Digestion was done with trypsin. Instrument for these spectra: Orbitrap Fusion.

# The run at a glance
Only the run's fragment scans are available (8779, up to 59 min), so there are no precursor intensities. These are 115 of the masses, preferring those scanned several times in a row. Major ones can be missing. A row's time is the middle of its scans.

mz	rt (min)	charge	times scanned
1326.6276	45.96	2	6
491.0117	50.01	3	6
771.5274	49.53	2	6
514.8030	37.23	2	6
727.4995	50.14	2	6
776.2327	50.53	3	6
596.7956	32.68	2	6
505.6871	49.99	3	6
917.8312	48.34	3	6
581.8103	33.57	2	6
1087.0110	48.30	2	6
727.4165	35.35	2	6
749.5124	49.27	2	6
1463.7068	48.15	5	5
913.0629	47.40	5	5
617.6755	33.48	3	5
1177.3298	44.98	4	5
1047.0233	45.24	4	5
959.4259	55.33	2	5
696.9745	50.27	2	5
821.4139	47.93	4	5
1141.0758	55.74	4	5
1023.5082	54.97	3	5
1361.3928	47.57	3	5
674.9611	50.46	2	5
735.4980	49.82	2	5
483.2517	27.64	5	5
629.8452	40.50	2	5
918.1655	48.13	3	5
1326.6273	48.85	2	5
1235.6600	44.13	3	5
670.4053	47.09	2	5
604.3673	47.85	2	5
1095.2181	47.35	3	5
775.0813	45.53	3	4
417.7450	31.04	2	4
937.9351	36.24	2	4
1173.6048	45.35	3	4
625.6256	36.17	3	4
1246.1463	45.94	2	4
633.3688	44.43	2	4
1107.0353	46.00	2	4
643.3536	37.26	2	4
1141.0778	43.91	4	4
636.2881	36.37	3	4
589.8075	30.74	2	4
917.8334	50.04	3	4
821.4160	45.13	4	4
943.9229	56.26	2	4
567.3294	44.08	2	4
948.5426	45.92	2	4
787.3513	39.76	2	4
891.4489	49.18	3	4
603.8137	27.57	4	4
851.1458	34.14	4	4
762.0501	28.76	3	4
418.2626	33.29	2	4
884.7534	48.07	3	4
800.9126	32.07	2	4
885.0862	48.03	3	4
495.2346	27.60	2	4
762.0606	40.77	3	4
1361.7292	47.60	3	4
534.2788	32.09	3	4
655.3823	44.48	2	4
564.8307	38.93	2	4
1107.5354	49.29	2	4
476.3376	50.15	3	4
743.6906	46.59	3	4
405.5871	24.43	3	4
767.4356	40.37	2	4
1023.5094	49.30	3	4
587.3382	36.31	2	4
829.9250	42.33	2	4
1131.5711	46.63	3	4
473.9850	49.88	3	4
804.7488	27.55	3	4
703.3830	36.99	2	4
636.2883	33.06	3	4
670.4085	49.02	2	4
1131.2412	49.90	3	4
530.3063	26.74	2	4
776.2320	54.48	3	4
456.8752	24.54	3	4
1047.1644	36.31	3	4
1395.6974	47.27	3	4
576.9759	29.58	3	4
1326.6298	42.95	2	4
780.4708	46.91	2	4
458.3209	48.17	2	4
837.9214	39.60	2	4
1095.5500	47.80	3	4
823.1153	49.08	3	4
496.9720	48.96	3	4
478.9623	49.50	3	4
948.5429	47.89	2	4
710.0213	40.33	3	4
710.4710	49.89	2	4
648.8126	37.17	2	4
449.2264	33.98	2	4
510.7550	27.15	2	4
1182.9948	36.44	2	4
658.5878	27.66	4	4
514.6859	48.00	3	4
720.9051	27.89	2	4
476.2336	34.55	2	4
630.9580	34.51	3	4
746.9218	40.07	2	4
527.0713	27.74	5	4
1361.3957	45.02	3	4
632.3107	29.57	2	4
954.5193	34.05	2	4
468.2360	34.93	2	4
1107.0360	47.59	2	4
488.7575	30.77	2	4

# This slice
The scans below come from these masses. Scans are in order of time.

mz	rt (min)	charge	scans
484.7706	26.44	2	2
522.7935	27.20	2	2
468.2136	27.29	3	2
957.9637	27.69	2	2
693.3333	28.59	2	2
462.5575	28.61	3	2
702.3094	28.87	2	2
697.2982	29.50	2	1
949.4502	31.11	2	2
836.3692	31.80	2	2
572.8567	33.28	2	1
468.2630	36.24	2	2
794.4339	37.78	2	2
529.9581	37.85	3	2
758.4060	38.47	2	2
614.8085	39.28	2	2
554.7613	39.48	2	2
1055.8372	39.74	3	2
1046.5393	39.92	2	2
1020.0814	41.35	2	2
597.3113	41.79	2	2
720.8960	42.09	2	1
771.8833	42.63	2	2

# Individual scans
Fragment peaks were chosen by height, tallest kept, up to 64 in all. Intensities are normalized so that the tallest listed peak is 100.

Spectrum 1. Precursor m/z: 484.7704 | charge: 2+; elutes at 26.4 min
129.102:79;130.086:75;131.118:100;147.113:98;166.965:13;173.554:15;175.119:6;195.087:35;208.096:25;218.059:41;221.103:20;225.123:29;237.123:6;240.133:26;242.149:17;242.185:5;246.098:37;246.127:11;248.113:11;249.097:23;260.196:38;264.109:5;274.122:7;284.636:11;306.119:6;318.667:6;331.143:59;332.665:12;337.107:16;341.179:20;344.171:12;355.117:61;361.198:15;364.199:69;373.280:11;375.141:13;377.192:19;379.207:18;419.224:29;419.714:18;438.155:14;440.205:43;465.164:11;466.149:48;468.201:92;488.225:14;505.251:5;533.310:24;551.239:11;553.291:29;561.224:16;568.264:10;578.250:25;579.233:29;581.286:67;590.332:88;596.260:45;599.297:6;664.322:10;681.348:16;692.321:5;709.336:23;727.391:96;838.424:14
Putative peptide: LQHGC[Carbamidomethyl]LLK
Certainty: confident
What each peak is: y1-H2O 129.102 | y1-NH3 130.086 | y1 147.113 | b2-NH3 225.123 | b2 242.149 | y2-H2O 242.185 | y2 260.196 | internal GC[Carbamidomethyl]L 331.143 | internal HGC[Carbamidomethyl] 355.117 | b3-H2O 361.198 | y6^2 364.199 | y3 373.280 | b3 379.207 | y7-NH3^2 419.714 | internal HGC[Carbamidomethyl]L 468.201 | y4 533.310 | a5 568.264 | b5-H2O 578.250 | b5-NH3 579.233 | y5 590.332 | b5 596.260 | a6 681.348 | b6-NH3 692.321 | b6 709.336 | y6 727.391 | y7-NH3 838.424

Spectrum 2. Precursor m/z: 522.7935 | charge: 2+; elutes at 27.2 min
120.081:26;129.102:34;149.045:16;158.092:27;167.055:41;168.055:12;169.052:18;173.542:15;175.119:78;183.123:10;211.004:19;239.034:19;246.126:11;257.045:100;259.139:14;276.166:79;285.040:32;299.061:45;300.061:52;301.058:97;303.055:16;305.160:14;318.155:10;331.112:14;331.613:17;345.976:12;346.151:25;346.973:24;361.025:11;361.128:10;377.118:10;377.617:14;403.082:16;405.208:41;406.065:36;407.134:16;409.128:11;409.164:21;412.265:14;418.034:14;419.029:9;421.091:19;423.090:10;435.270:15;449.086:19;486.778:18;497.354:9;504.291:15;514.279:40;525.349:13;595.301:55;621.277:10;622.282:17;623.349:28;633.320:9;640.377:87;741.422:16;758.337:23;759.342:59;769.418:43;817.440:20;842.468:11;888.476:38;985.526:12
Putative peptide: RAALLDETR
Certainty: confident
What each peak is: y1-NH3 158.092 | y1 175.119 | y2-NH3 259.139 | y2 276.166 | y3 405.208 | b4 412.265 | a5 497.354 | precursor-NH3^2 514.279 | b5 525.349 | b6-NH3 623.349 | y5 633.320 | b6 640.377 | a7 741.422 | b7 769.418 | y7 817.440 | y8 888.476

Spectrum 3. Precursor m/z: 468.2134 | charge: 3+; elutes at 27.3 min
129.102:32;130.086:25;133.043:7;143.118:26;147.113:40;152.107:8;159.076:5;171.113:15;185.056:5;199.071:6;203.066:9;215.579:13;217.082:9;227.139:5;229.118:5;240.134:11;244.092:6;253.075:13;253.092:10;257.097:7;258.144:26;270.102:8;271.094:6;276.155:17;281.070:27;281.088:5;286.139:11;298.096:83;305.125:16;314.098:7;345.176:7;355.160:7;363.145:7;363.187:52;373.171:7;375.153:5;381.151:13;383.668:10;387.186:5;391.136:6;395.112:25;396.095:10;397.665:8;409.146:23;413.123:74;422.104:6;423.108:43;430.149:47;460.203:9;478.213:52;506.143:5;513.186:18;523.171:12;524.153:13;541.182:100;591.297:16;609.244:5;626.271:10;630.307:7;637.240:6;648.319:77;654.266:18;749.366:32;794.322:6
Putative peptide: C[Carbamidomethyl]HDQLTGLDSEK
Certainty: confident
What each peak is: y1-H2O 129.102 | y1-NH3 130.086 | a1 133.043 | internal GL-CO 143.118 | y1 147.113 | internal TG 159.076 | internal GL 171.113 | internal DS-H2O 185.056 | internal SE-H2O 199.071 | internal DS 203.066 | internal SE 217.082 | internal LD 229.118 | internal DQ 244.092 | internal HD 253.092 | y2-H2O 258.144 | a2 270.102 | b4^2 271.094 | y2 276.155 | internal GLD 286.139 | b2 298.096 | y3-H2O 345.176 | y3 363.187 | internal GLDS 373.171 | internal HDQ 381.151 | internal TGLD 387.186 | b3-H2O 395.112 | b7-H2O^2 397.665 | b3 413.123 | y4-H2O 460.203 | y4 478.213 | a4 513.186 | b4-H2O 523.171 | b4-NH3 524.153 | b4 541.182 | y5 591.297 | a5 626.271 | y6-H2O 630.307 | b5-NH3 637.240 | y6 648.319 | b5 654.266 | y7 749.366 | b7-H2O 794.322

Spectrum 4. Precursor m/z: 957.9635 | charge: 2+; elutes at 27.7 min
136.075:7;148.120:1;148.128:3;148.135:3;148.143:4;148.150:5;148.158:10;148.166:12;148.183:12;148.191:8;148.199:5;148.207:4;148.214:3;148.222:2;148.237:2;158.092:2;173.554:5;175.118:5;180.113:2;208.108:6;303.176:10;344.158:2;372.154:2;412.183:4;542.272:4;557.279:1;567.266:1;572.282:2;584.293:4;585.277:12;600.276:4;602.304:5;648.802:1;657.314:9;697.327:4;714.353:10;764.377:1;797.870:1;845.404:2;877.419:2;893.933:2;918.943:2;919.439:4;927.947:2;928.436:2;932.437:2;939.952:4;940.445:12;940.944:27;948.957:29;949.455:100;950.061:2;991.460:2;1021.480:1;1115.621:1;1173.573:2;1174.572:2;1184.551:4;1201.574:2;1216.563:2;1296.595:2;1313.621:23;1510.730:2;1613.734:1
Putative peptide: QPYGRPPQNYPGAGEAGR
Certainty: confident
What each peak is: immonium Y 136.075 | y1-NH3 158.092 | y1 175.118 | b2-H2O 208.108 | y3 303.176 | b3-NH3 372.154 | internal PGAGE 412.183 | y6-H2O 542.272 | b5-H2O 584.293 | b5-NH3 585.277 | y7-NH3 600.276 | b5 602.304 | y13-NH3^2 648.802 | y13^2 657.314 | y8-NH3 697.327 | y8 714.353 | b15-H2O^2 797.870 | y16^2 845.404 | y9 877.419 | y17^2 893.933 | precursor-H2O^2 948.957 | precursor-NH3^2 949.455 | y10 991.460 | b9-NH3 1021.480 | a10 1173.573 | a10 M+1 1174.572 | b10-NH3 1184.551 | b10 1201.574 | y12 1216.563 | y13-NH3 1296.595 | y13 1313.621

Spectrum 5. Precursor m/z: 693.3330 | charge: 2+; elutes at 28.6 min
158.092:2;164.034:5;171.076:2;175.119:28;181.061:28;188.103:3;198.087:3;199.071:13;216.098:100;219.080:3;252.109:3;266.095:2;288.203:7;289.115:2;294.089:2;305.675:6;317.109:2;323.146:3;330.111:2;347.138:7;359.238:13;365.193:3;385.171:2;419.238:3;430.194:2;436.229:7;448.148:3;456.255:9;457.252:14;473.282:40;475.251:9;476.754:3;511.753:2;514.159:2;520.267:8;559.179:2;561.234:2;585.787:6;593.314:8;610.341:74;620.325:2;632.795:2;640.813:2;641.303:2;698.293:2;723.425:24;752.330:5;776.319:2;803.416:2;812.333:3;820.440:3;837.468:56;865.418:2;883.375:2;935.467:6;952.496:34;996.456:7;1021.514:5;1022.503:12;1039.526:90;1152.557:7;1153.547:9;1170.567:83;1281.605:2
Putative peptide: SQMSDNLHNAIR
Certainty: confident
What each peak is: y1-NH3 158.092 | y1 175.119 | a2 188.103 | b2-H2O 198.087 | b2-NH3 199.071 | b2 216.098 | internal MS 219.080 | internal HN 252.109 | y2 288.203 | internal SDN 317.109 | internal HNA 323.146 | b3-NH3 330.111 | b3 347.138 | y3 359.238 | internal NLH 365.193 | y7^2 419.238 | internal SDNL 430.194 | internal LHNA 436.229 | internal MSDN 448.148 | y4-NH3 456.255 | y4 473.282 | y8^2 476.754 | y9-NH3^2 511.753 | y9^2 520.267 | y10^2 585.787 | y5-NH3 593.314 | y5 610.341 | y11-H2O^2 640.813 | y11-NH3^2 641.303 | y6 723.425 | b7 776.319 | y7-NH3 820.440 | y7 837.468 | y8-NH3 935.467 | y8 952.496 | y9-H2O 1021.514 | y9-NH3 1022.503 | y9 1039.526 | y10-H2O 1152.557 | y10-NH3 1153.547 | y10 1170.567 | y11-NH3 1281.605

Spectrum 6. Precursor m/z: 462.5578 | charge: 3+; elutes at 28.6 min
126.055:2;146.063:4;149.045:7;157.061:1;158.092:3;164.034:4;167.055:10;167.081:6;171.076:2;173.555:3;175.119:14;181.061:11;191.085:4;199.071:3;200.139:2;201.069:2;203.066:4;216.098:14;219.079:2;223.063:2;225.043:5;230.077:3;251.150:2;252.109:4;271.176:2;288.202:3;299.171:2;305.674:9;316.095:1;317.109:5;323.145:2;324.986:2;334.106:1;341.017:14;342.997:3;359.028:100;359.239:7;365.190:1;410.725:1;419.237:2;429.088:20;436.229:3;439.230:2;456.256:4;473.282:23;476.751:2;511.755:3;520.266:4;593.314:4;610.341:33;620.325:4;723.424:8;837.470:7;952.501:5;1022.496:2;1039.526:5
Same neutral mass as scan 5, in a different charge state and at about the same time. Shared peaks include scan 5's y5, y6, y7, y7^2, y8, y8^2, y9 and y9^2.
Putative peptide: SQMSDNLHNAIR
Certainty: confident
What each peak is: y1-NH3 158.092 | y1 175.119 | internal MS-CO 191.085 | b2-NH3 199.071 | internal MS-H2O 201.069 | internal SD 203.066 | b2 216.098 | internal MS 219.079 | internal DN 230.077 | internal LH 251.150 | internal HN 252.109 | y2-NH3 271.176 | y2 288.202 | internal NAI 299.171 | y5^2 305.674 | internal MSD-H2O 316.095 | internal SDN 317.109 | internal HNA 323.145 | internal MSD 334.106 | y3 359.239 | internal NLH 365.190 | y7-NH3^2 410.725 | y7^2 419.237 | internal LHNA 436.229 | y4-NH3 456.256 | y4 473.282 | y8^2 476.751 | y9-NH3^2 511.755 | y9^2 520.266 | y5-NH3 593.314 | y5 610.341 | y6 723.424 | y7 837.470 | y8 952.501 | y9-NH3 1022.496 | y9 1039.526

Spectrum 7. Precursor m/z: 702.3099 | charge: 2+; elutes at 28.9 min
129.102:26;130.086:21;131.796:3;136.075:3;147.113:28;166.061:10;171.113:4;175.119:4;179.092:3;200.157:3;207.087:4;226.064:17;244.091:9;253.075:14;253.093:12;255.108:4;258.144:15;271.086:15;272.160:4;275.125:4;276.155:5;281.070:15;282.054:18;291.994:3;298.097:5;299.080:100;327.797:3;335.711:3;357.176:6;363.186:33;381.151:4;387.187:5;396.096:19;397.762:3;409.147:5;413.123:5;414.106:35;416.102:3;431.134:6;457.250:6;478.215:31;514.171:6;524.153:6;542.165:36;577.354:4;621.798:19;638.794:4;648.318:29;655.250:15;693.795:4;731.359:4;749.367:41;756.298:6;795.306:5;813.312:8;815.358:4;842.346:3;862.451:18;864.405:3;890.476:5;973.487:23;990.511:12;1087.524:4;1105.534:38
Putative peptide: none found

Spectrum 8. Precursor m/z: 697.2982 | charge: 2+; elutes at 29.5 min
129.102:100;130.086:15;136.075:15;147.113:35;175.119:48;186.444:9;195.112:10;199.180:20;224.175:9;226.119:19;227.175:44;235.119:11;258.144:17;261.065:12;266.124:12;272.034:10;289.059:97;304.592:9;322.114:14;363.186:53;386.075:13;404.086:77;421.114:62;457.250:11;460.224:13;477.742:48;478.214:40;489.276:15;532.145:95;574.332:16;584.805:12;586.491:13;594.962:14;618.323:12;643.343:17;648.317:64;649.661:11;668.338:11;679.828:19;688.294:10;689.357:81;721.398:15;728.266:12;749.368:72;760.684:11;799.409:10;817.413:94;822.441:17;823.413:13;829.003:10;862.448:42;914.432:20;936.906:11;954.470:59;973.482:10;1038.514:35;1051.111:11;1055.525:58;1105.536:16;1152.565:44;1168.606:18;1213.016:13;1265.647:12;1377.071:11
Against scan 3, the neutral mass is about 9.04 Da lighter. The peaks in common include that scan's y1, y3, y4, y6 and y7. Shifted by that mass: scan 3's b2 to 289.059, b3 to 404.086, b4 to 532.145.
Putative peptide: C[Trioxidation]HDQLTGLDSEK
Certainty: fairly confident
What each peak is: y1-H2O 129.102 | y1-NH3 130.086 | y1 147.113 | y2-H2O 258.144 | a2 261.065 | b2 289.059 | y3 363.186 | b3-H2O 386.075 | b3 404.086 | y4 478.214 | b4 532.145 | y6 648.317 | precursor-H2O^2 688.294 | b6-H2O 728.266 | y7 749.368 | y8 862.448 | y9-NH3 973.482 | y10 1105.536

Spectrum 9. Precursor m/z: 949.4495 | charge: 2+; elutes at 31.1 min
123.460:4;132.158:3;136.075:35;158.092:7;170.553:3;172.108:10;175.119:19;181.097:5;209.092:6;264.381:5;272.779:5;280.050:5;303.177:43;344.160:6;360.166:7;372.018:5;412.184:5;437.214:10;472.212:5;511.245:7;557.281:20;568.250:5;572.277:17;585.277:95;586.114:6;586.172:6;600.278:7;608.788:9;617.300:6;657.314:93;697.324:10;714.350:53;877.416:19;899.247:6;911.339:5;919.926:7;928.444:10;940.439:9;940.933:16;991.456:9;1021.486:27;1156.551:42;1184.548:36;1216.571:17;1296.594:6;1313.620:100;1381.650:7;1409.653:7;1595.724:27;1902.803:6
Against scan 4, this peptide measures about 17.03 Da lighter. The peaks in common include scan 4's y1, y3, y8, y9, y10, y12, y13 and y13^2. Moved by the same mass: scan 4's b5 to 585.277, b10 to 1184.548.
Putative peptide: [Gln->pyro-Glu]-QPYGRPPQNYPGAGEAGR
Certainty: confident
What each peak is: immonium Y 136.075 | y1-NH3 158.092 | y1 175.119 | a2 181.097 | b2 209.092 | y3 303.177 | a3 344.160 | internal PGAGE 412.184 | internal PPQN 437.214 | y5-NH3 472.212 | b9^2 511.245 | a5 557.281 | b5-NH3 568.250 | b5 585.277 | y7-NH3 600.278 | y12^2 608.788 | y7 617.300 | y13^2 657.314 | y8-NH3 697.324 | y8 714.350 | y9 877.416 | precursor-H2O^2 940.439 | precursor-NH3^2 940.933 | y10 991.456 | b9 1021.486 | a10 1156.551 | b10 1184.548 | y12 1216.571 | y13-NH3 1296.594 | y13 1313.620 | b13 1409.653 | b15 1595.724

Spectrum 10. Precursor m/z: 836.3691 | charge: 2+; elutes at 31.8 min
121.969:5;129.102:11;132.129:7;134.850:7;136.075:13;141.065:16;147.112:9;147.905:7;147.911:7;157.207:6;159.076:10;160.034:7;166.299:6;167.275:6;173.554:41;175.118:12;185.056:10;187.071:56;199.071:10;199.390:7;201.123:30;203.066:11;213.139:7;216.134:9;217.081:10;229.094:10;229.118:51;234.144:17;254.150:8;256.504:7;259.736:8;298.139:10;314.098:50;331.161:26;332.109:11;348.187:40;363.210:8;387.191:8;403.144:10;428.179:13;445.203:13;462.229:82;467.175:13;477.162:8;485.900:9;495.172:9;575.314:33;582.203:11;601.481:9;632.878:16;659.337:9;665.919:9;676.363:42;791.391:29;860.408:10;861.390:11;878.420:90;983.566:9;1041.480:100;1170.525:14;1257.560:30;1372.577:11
Putative peptide: ADIDSEYSDTLNNSK
Certainty: confident
What each peak is: y1-H2O 129.102 | immonium Y 136.075 | y1 147.112 | a2 159.076 | internal DS-H2O 185.056 | b2 187.071 | internal SE-H2O 199.071 | internal DI-CO 201.123 | internal DS 203.066 | y2-H2O 216.134 | internal SE 217.081 | internal NN 229.094 | internal DI 229.118 | y2 234.144 | internal DSE-H2O 314.098 | y3-NH3 331.161 | internal DSE 332.109 | y3 348.187 | y7-H2O^2 387.191 | y4-NH3 445.203 | y4 462.229 | internal SEYS 467.175 | internal DSEY 495.172 | y5 575.314 | y6-NH3 659.337 | y6 676.363 | y7 791.391 | y8-H2O 860.408 | y8-NH3 861.390 | y8 878.420 | y9 1041.480 | y10 1170.525 | y11 1257.560 | y12 1372.577

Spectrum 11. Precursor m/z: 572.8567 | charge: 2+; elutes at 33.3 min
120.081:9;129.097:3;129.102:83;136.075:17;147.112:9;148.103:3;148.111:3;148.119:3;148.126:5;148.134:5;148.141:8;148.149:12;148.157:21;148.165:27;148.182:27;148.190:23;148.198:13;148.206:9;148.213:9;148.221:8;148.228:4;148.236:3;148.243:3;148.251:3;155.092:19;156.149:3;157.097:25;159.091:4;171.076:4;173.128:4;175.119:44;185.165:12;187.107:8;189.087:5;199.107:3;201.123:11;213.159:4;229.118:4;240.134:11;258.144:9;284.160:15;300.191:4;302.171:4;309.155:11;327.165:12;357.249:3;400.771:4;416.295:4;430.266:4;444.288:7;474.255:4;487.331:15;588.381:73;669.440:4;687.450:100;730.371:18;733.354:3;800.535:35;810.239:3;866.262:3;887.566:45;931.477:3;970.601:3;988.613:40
Putative peptide: GVTSLVTALKR
Certainty: confident
What each peak is: a2 129.102 | b2 157.097 | internal TS-H2O 171.076 | internal VT-CO 173.128 | y1 175.119 | internal LV-CO 185.165 | internal TS 189.087 | internal VT 201.123 | internal LV 213.159 | b3-H2O 240.134 | b3 258.144 | internal TSL-H2O 284.160 | internal SLV 300.191 | internal TSL 302.171 | b4-H2O 327.165 | y7^2 400.771 | y3 416.295 | y8^2 444.288 | y4 487.331 | y5 588.381 | y6-H2O 669.440 | y6 687.450 | y7 800.535 | y8 887.566 | y9 988.613

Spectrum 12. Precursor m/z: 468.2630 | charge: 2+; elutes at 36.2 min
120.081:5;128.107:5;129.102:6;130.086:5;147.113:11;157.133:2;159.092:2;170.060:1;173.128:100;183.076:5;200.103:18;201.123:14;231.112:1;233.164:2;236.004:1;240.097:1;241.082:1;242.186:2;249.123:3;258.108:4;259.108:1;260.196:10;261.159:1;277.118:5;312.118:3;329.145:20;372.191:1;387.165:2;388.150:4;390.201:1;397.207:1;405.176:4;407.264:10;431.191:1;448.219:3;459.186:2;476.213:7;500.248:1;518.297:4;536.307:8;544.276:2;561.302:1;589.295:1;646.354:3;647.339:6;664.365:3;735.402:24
Putative peptide: SLAQEFLK
Certainty: confident
What each peak is: immonium F 120.081 | y1-H2O 129.102 | y1-NH3 130.086 | y1 147.113 | a2 173.128 | internal AQ 200.103 | b2 201.123 | internal FL-CO 233.164 | internal QE-H2O 240.097 | y2-H2O 242.186 | internal EF-CO 249.123 | internal QE 258.108 | internal EF-H2O 259.108 | y2 260.196 | internal FL 261.159 | internal EF 277.118 | internal AQE 329.145 | internal EFL-H2O 372.191 | internal QEF-H2O 387.165 | internal EFL 390.201 | internal QEF 405.176 | y3 407.264 | internal AQEF 476.213 | y4-H2O 518.297 | y4 536.307 | y5-H2O 646.354 | y5-NH3 647.339 | y5 664.365 | y6 735.402

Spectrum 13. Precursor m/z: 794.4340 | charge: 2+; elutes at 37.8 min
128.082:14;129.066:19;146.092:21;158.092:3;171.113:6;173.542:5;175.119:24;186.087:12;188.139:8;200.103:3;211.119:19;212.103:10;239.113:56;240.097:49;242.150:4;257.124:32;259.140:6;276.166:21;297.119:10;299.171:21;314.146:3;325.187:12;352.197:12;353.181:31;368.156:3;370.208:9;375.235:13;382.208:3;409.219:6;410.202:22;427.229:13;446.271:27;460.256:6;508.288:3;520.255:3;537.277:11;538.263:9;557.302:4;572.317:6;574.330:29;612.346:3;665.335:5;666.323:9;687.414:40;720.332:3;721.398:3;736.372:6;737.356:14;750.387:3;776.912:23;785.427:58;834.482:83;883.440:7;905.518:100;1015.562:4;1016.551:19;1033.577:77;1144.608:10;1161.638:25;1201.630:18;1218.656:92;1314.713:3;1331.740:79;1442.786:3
Putative peptide: QQLGQQAFLQAVTR
Certainty: confident
What each peak is: y1-NH3 158.092 | internal LG 171.113 | y1 175.119 | internal GQ 186.087 | internal QA 200.103 | b2-H2O 239.113 | b2-NH3 240.097 | internal QL 242.150 | b2 257.124 | y2-NH3 259.140 | y2 276.166 | internal QLG 299.171 | internal GQQ 314.146 | b3-H2O 352.197 | b3-NH3 353.181 | b3 370.208 | y3 375.235 | b4-H2O 409.219 | b4-NH3 410.202 | b4 427.229 | y4 446.271 | internal QAFL 460.256 | y9-H2O^2 508.288 | b5-H2O 537.277 | b5-NH3 538.263 | y5-NH3 557.302 | y10-H2O^2 572.317 | y5 574.330 | b6-H2O 665.335 | b6-NH3 666.323 | y6 687.414 | y13-H2O^2 721.398 | b7-H2O 736.372 | b7-NH3 737.356 | precursor-H2O^2 785.427 | y7 834.482 | b8-H2O 883.440 | y8 905.518 | y9-H2O 1015.562 | y9-NH3 1016.551 | y9 1033.577 | y10-NH3 1144.608 | y10 1161.638 | y11-NH3 1201.630 | y11 1218.656 | y12-NH3 1314.713 | y12 1331.740 | y13-NH3 1442.786

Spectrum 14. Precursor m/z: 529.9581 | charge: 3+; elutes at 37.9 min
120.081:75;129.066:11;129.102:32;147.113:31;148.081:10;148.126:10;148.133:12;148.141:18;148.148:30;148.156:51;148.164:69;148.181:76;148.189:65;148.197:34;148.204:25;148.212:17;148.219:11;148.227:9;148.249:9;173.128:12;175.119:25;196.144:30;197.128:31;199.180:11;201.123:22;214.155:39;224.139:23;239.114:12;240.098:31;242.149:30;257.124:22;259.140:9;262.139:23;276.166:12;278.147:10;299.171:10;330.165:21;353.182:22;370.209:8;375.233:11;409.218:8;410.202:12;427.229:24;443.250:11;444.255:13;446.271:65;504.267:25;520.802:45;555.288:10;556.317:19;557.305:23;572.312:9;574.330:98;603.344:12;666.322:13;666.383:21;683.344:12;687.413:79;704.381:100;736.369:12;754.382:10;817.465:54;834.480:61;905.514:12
The same neutral mass as scan 13, in a different charge state and at about the same time. The peaks in common include scan 13's y1, y2, y3, y4, y5, y6, y7 and y8.
Putative peptide: QQLGQQAFLQAVTR
Certainty: confident
What each peak is: immonium F 120.081 | internal VT-CO 173.128 | y1 175.119 | internal VT 201.123 | internal QL-CO 214.155 | b2-H2O 239.114 | b2-NH3 240.098 | internal QL 242.149 | b2 257.124 | y2-NH3 259.140 | y2 276.166 | internal QLG 299.171 | b3-NH3 353.182 | b3 370.209 | y3 375.233 | b4-H2O 409.218 | b4-NH3 410.202 | b4 427.229 | y8-H2O^2 444.255 | y4 446.271 | b5 555.288 | y5-H2O 556.317 | y5-NH3 557.305 | y10-H2O^2 572.312 | y5 574.330 | b6-NH3 666.322 | b6 683.344 | y6 687.413 | b7-H2O 736.369 | b7 754.382 | y7 834.480 | y8 905.514

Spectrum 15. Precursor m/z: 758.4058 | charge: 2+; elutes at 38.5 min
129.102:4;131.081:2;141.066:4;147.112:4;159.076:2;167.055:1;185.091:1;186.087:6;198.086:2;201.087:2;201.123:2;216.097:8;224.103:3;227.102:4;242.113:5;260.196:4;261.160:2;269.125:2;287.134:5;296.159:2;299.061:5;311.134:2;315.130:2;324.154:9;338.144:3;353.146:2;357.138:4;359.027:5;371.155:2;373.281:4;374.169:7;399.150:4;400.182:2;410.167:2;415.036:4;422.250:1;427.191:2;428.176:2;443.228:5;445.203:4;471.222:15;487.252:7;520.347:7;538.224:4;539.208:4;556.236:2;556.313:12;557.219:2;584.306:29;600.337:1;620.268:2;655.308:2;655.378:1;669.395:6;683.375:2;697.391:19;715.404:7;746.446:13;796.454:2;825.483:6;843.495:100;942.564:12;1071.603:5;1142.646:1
Putative peptide: GTTNAEVPPEFLIK
Certainty: confident
What each peak is: y1-H2O 129.102 | a2 131.081 | b2-H2O 141.066 | y1 147.112 | b2 159.076 | internal NA 186.087 | internal TN-H2O 198.086 | internal AE 201.087 | internal TN 216.097 | internal PE 227.102 | b3-H2O 242.113 | y2 260.196 | internal FL 261.160 | internal TNA-H2O 269.125 | internal TNA 287.134 | internal NAE 315.130 | internal PPE 324.154 | b4-NH3 357.138 | y3 373.281 | b4 374.169 | y7^2 422.250 | b5-H2O 427.191 | b5-NH3 428.176 | b5 445.203 | internal PPEF 471.222 | internal PEFL 487.252 | y4 520.347 | b6-H2O 556.236 | b6-NH3 557.219 | internal PPEFL 584.306 | internal PEFLI 600.337 | b7-H2O 655.308 | internal PPEFLI 697.391 | y6 746.446 | y7-H2O 825.483 | y7 843.495 | y8 942.564 | y9 1071.603 | y10 1142.646

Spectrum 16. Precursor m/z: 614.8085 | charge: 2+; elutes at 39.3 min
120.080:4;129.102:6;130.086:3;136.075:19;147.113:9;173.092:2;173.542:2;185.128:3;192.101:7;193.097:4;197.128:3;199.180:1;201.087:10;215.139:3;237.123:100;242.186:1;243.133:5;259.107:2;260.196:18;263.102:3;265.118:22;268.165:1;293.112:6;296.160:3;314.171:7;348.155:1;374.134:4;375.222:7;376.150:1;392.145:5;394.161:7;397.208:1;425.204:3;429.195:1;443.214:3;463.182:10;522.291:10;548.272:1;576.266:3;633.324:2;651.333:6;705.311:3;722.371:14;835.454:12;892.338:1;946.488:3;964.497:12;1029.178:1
Putative peptide: TYELAEFDLK
Certainty: confident
What each peak is: immonium F 120.080 | y1-H2O 129.102 | y1-NH3 130.086 | immonium Y 136.075 | y1 147.113 | internal AE-CO 173.092 | internal LA 185.128 | internal AE 201.087 | internal EL-CO 215.139 | a2 237.123 | y2-H2O 242.186 | internal EL 243.133 | y2 260.196 | internal FD 263.102 | b2 265.118 | internal YE 293.112 | internal ELA-H2O 296.160 | internal ELA 314.171 | internal AEF 348.155 | internal EFD-H2O 374.134 | y3 375.222 | b3-H2O 376.150 | internal EFD 392.145 | b3 394.161 | internal ELAE 443.214 | internal AEFD 463.182 | y4 522.291 | y5-H2O 633.324 | y5 651.333 | y6 722.371 | y7 835.454 | y8-H2O 946.488 | y8 964.497

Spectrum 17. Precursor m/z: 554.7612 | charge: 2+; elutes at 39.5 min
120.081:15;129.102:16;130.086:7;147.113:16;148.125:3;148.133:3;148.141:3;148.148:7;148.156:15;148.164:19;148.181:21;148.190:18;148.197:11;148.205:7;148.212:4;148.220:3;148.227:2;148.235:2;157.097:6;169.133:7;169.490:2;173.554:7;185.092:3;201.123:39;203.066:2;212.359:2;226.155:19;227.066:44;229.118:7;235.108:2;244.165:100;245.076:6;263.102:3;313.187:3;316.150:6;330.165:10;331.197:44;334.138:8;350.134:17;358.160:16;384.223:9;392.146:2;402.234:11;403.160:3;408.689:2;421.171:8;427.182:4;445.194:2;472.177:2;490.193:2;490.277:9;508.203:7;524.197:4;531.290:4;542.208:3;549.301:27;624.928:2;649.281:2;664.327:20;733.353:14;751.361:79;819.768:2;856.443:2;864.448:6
Putative peptide: [Acetyl]-SDLSDFASPK
Certainty: confident
What each peak is: immonium F 120.081 | y1-H2O 129.102 | y1-NH3 130.086 | y1 147.113 | internal SP-CO 157.097 | internal SP 185.092 | internal LS 201.123 | internal SD 203.066 | y2-H2O 226.155 | b2-H2O 227.066 | internal DL 229.118 | internal DF-CO 235.108 | y2 244.165 | b2 245.076 | internal DF 263.102 | y3-H2O 313.187 | internal DLS 316.150 | a3 330.165 | y3 331.197 | internal DFA 334.138 | internal SDF 350.134 | b3 358.160 | y4-H2O 384.223 | y4 402.234 | internal SDFA 421.171 | b4-H2O 427.182 | b4 445.194 | y5-H2O 531.290 | b5-H2O 542.208 | y5 549.301 | y6 664.327 | y7-H2O 733.353 | y7 751.361 | y8 864.448

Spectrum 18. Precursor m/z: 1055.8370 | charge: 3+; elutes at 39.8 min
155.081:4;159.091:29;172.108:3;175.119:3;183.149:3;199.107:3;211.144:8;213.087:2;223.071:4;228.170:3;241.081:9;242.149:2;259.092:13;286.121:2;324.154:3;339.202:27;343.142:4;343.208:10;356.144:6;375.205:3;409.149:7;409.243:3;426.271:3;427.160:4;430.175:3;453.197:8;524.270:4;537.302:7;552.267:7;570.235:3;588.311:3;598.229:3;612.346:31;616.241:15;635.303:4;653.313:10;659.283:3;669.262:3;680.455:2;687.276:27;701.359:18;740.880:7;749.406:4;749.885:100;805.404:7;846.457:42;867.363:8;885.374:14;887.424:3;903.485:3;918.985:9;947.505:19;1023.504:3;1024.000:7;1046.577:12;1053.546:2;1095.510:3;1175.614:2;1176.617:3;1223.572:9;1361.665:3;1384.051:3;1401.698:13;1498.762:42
Putative peptide: no confident match

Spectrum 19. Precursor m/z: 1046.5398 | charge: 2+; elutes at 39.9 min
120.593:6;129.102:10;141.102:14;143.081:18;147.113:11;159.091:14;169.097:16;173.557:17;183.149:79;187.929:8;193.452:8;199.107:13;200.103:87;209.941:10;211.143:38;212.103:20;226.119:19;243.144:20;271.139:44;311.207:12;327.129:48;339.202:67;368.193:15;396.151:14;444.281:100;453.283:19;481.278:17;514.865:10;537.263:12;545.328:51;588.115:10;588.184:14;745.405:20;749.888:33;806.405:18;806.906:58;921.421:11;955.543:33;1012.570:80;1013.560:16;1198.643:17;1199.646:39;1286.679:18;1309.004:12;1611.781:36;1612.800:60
Putative peptide: AAGAPLPNDSWGPLAETPTVK
Certainty: confident
What each peak is: y1-H2O 129.102 | internal AP-CO 141.102 | b2 143.081 | y1 147.113 | immonium W 159.091 | internal AP 169.097 | internal PL-CO 183.149 | internal TP 199.107 | b3 200.103 | internal PL 211.143 | internal PN 212.103 | internal GAP 226.119 | a4 243.144 | b4 271.139 | internal PND 327.129 | internal GAPL 339.202 | b5 368.193 | y4 444.281 | a6 453.283 | b6 481.278 | internal PLPND 537.263 | y5 545.328 | y7 745.405 | y15^2 806.405 | y9 955.543 | y10 1012.570 | y11 1198.643

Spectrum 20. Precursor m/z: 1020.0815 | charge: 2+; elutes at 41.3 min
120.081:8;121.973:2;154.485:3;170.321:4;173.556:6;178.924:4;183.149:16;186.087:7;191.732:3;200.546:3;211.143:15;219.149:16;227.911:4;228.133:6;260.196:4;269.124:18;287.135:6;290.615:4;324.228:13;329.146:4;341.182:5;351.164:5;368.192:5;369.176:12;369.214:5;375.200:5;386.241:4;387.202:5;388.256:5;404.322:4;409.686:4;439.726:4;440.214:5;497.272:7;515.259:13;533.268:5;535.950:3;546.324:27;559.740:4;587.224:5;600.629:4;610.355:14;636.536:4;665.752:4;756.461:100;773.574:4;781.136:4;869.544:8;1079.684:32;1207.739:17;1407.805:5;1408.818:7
Putative peptide: FVQGTVAEGAPIIPISAQLK
Certainty: confident
What each peak is: immonium F 120.081 | internal PI-CO 183.149 | internal QG 186.087 | internal PI 211.143 | a2 219.149 | internal VQ 228.133 | y2 260.196 | internal QGT-H2O 269.124 | internal QGT 287.135 | internal PII 324.228 | internal AEGA 329.146 | internal PISA 369.214 | b3 375.200 | y3 388.256 | internal PISAQ 497.272 | b5-H2O 515.259 | b5 533.268 | y5 546.324 | internal PISAQL 610.355 | y7 756.461 | y8 869.544 | y10 1079.684 | y12 1207.739 | y14 1407.805 | y14 M+1 1408.818

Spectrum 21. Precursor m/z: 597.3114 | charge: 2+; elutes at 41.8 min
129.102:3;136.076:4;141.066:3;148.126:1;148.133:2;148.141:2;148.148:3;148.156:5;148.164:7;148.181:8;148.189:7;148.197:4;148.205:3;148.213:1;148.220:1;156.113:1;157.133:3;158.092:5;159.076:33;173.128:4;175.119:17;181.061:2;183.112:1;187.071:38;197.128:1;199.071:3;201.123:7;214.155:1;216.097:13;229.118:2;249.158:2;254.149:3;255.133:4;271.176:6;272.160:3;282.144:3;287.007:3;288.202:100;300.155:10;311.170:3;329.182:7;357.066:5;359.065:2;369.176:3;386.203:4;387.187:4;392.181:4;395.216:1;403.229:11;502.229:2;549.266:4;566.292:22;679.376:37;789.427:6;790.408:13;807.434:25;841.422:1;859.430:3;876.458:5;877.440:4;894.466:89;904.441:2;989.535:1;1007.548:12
Putative peptide: DALSQLYDLR
Certainty: confident
What each peak is: immonium Y 136.076 | y1-NH3 158.092 | a2 159.076 | internal LS-CO 173.128 | y1 175.119 | internal LS-H2O 183.112 | b2 187.071 | internal LS 201.123 | internal SQ 216.097 | internal DL 229.118 | y2-NH3 271.176 | a3 272.160 | b3-H2O 282.144 | y2 288.202 | b3 300.155 | internal LSQ-H2O 311.170 | internal LSQ 329.182 | b4-H2O 369.176 | y3-NH3 386.203 | b4 387.187 | internal LYD 392.181 | y6-H2O^2 395.216 | y3 403.229 | y4-NH3 549.266 | y4 566.292 | y5 679.376 | y6-H2O 789.427 | y6-NH3 790.408 | y6 807.434 | y7-H2O 876.458 | y7-NH3 877.440 | y7 894.466 | y8-H2O 989.535 | y8 1007.548

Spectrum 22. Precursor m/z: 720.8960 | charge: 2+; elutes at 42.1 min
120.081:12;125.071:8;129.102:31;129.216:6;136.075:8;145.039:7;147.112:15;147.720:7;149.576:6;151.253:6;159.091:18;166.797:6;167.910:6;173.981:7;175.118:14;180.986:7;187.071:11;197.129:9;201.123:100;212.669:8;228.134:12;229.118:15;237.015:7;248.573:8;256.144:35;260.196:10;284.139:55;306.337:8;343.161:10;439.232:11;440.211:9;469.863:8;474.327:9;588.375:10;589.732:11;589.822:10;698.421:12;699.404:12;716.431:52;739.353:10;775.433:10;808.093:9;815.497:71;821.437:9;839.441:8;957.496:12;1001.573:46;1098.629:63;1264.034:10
Putative peptide: DLNPWVQNTLLK
Certainty: confident
What each peak is: y1-H2O 129.102 | y1 147.112 | immonium W 159.091 | a2 201.123 | internal LN 228.134 | b2 229.118 | internal PW-CO 256.144 | y2 260.196 | internal PW 284.139 | b3 343.161 | b4 440.211 | y4 474.327 | y5 588.375 | y6-H2O 698.421 | y6-NH3 699.404 | y6 716.431 | y7 815.497 | y8 1001.573 | y9 1098.629

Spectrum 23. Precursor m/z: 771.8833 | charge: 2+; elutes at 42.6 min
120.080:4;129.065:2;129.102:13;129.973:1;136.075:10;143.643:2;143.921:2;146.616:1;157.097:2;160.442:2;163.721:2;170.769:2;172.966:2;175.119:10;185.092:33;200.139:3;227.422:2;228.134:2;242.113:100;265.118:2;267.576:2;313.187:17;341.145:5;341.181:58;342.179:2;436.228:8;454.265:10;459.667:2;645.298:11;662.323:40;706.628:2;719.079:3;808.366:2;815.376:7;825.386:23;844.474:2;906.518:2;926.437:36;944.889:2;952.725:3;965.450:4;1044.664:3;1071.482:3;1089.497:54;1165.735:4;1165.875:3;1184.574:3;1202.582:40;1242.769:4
Putative peptide: [Acetyl]-AAGVLYTYPENFR
Certainty: confident
What each peak is: immonium F 120.080 | internal AG 129.065 | immonium Y 136.075 | a2 157.097 | y1 175.119 | b2 185.092 | internal AGV 228.134 | b3 242.113 | internal YT 265.118 | a4 313.187 | internal PEN 341.145 | b4 341.181 | y3 436.228 | b5 454.265 | y5-NH3 645.298 | y5 662.323 | y6-NH3 808.366 | y6 825.386 | y7 926.437 | y8-H2O 1071.482 | y8 1089.497 | y9-H2O 1184.574 | y9 1202.582

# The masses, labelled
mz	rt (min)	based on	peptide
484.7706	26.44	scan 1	LQHGC[Carbamidomethyl]LLK
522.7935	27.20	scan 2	RAALLDETR
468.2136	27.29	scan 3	C[Carbamidomethyl]HDQLTGLDSEK
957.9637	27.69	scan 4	QPYGRPPQNYPGAGEAGR
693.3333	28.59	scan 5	SQMSDNLHNAIR
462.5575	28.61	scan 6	SQMSDNLHNAIR
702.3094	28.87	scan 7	unknown
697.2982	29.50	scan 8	C[Trioxidation]HDQLTGLDSEK
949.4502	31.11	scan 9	[Gln->pyro-Glu]-QPYGRPPQNYPGAGEAGR
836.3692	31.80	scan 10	ADIDSEYSDTLNNSK
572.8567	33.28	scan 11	GVTSLVTALKR
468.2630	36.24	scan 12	SLAQEFLK
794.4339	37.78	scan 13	QQLGQQAFLQAVTR
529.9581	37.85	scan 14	QQLGQQAFLQAVTR
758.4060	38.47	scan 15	GTTNAEVPPEFLIK
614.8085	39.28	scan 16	TYELAEFDLK
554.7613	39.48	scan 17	[Acetyl]-SDLSDFASPK
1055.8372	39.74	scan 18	unknown
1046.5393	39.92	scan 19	AAGAPLPNDSWGPLAETPTVK
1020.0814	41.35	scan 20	FVQGTVAEGAPIIPISAQLK
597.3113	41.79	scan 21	DALSQLYDLR
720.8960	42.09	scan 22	DLNPWVQNTLLK
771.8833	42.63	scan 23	[Acetyl]-AAGVLYTYPENFR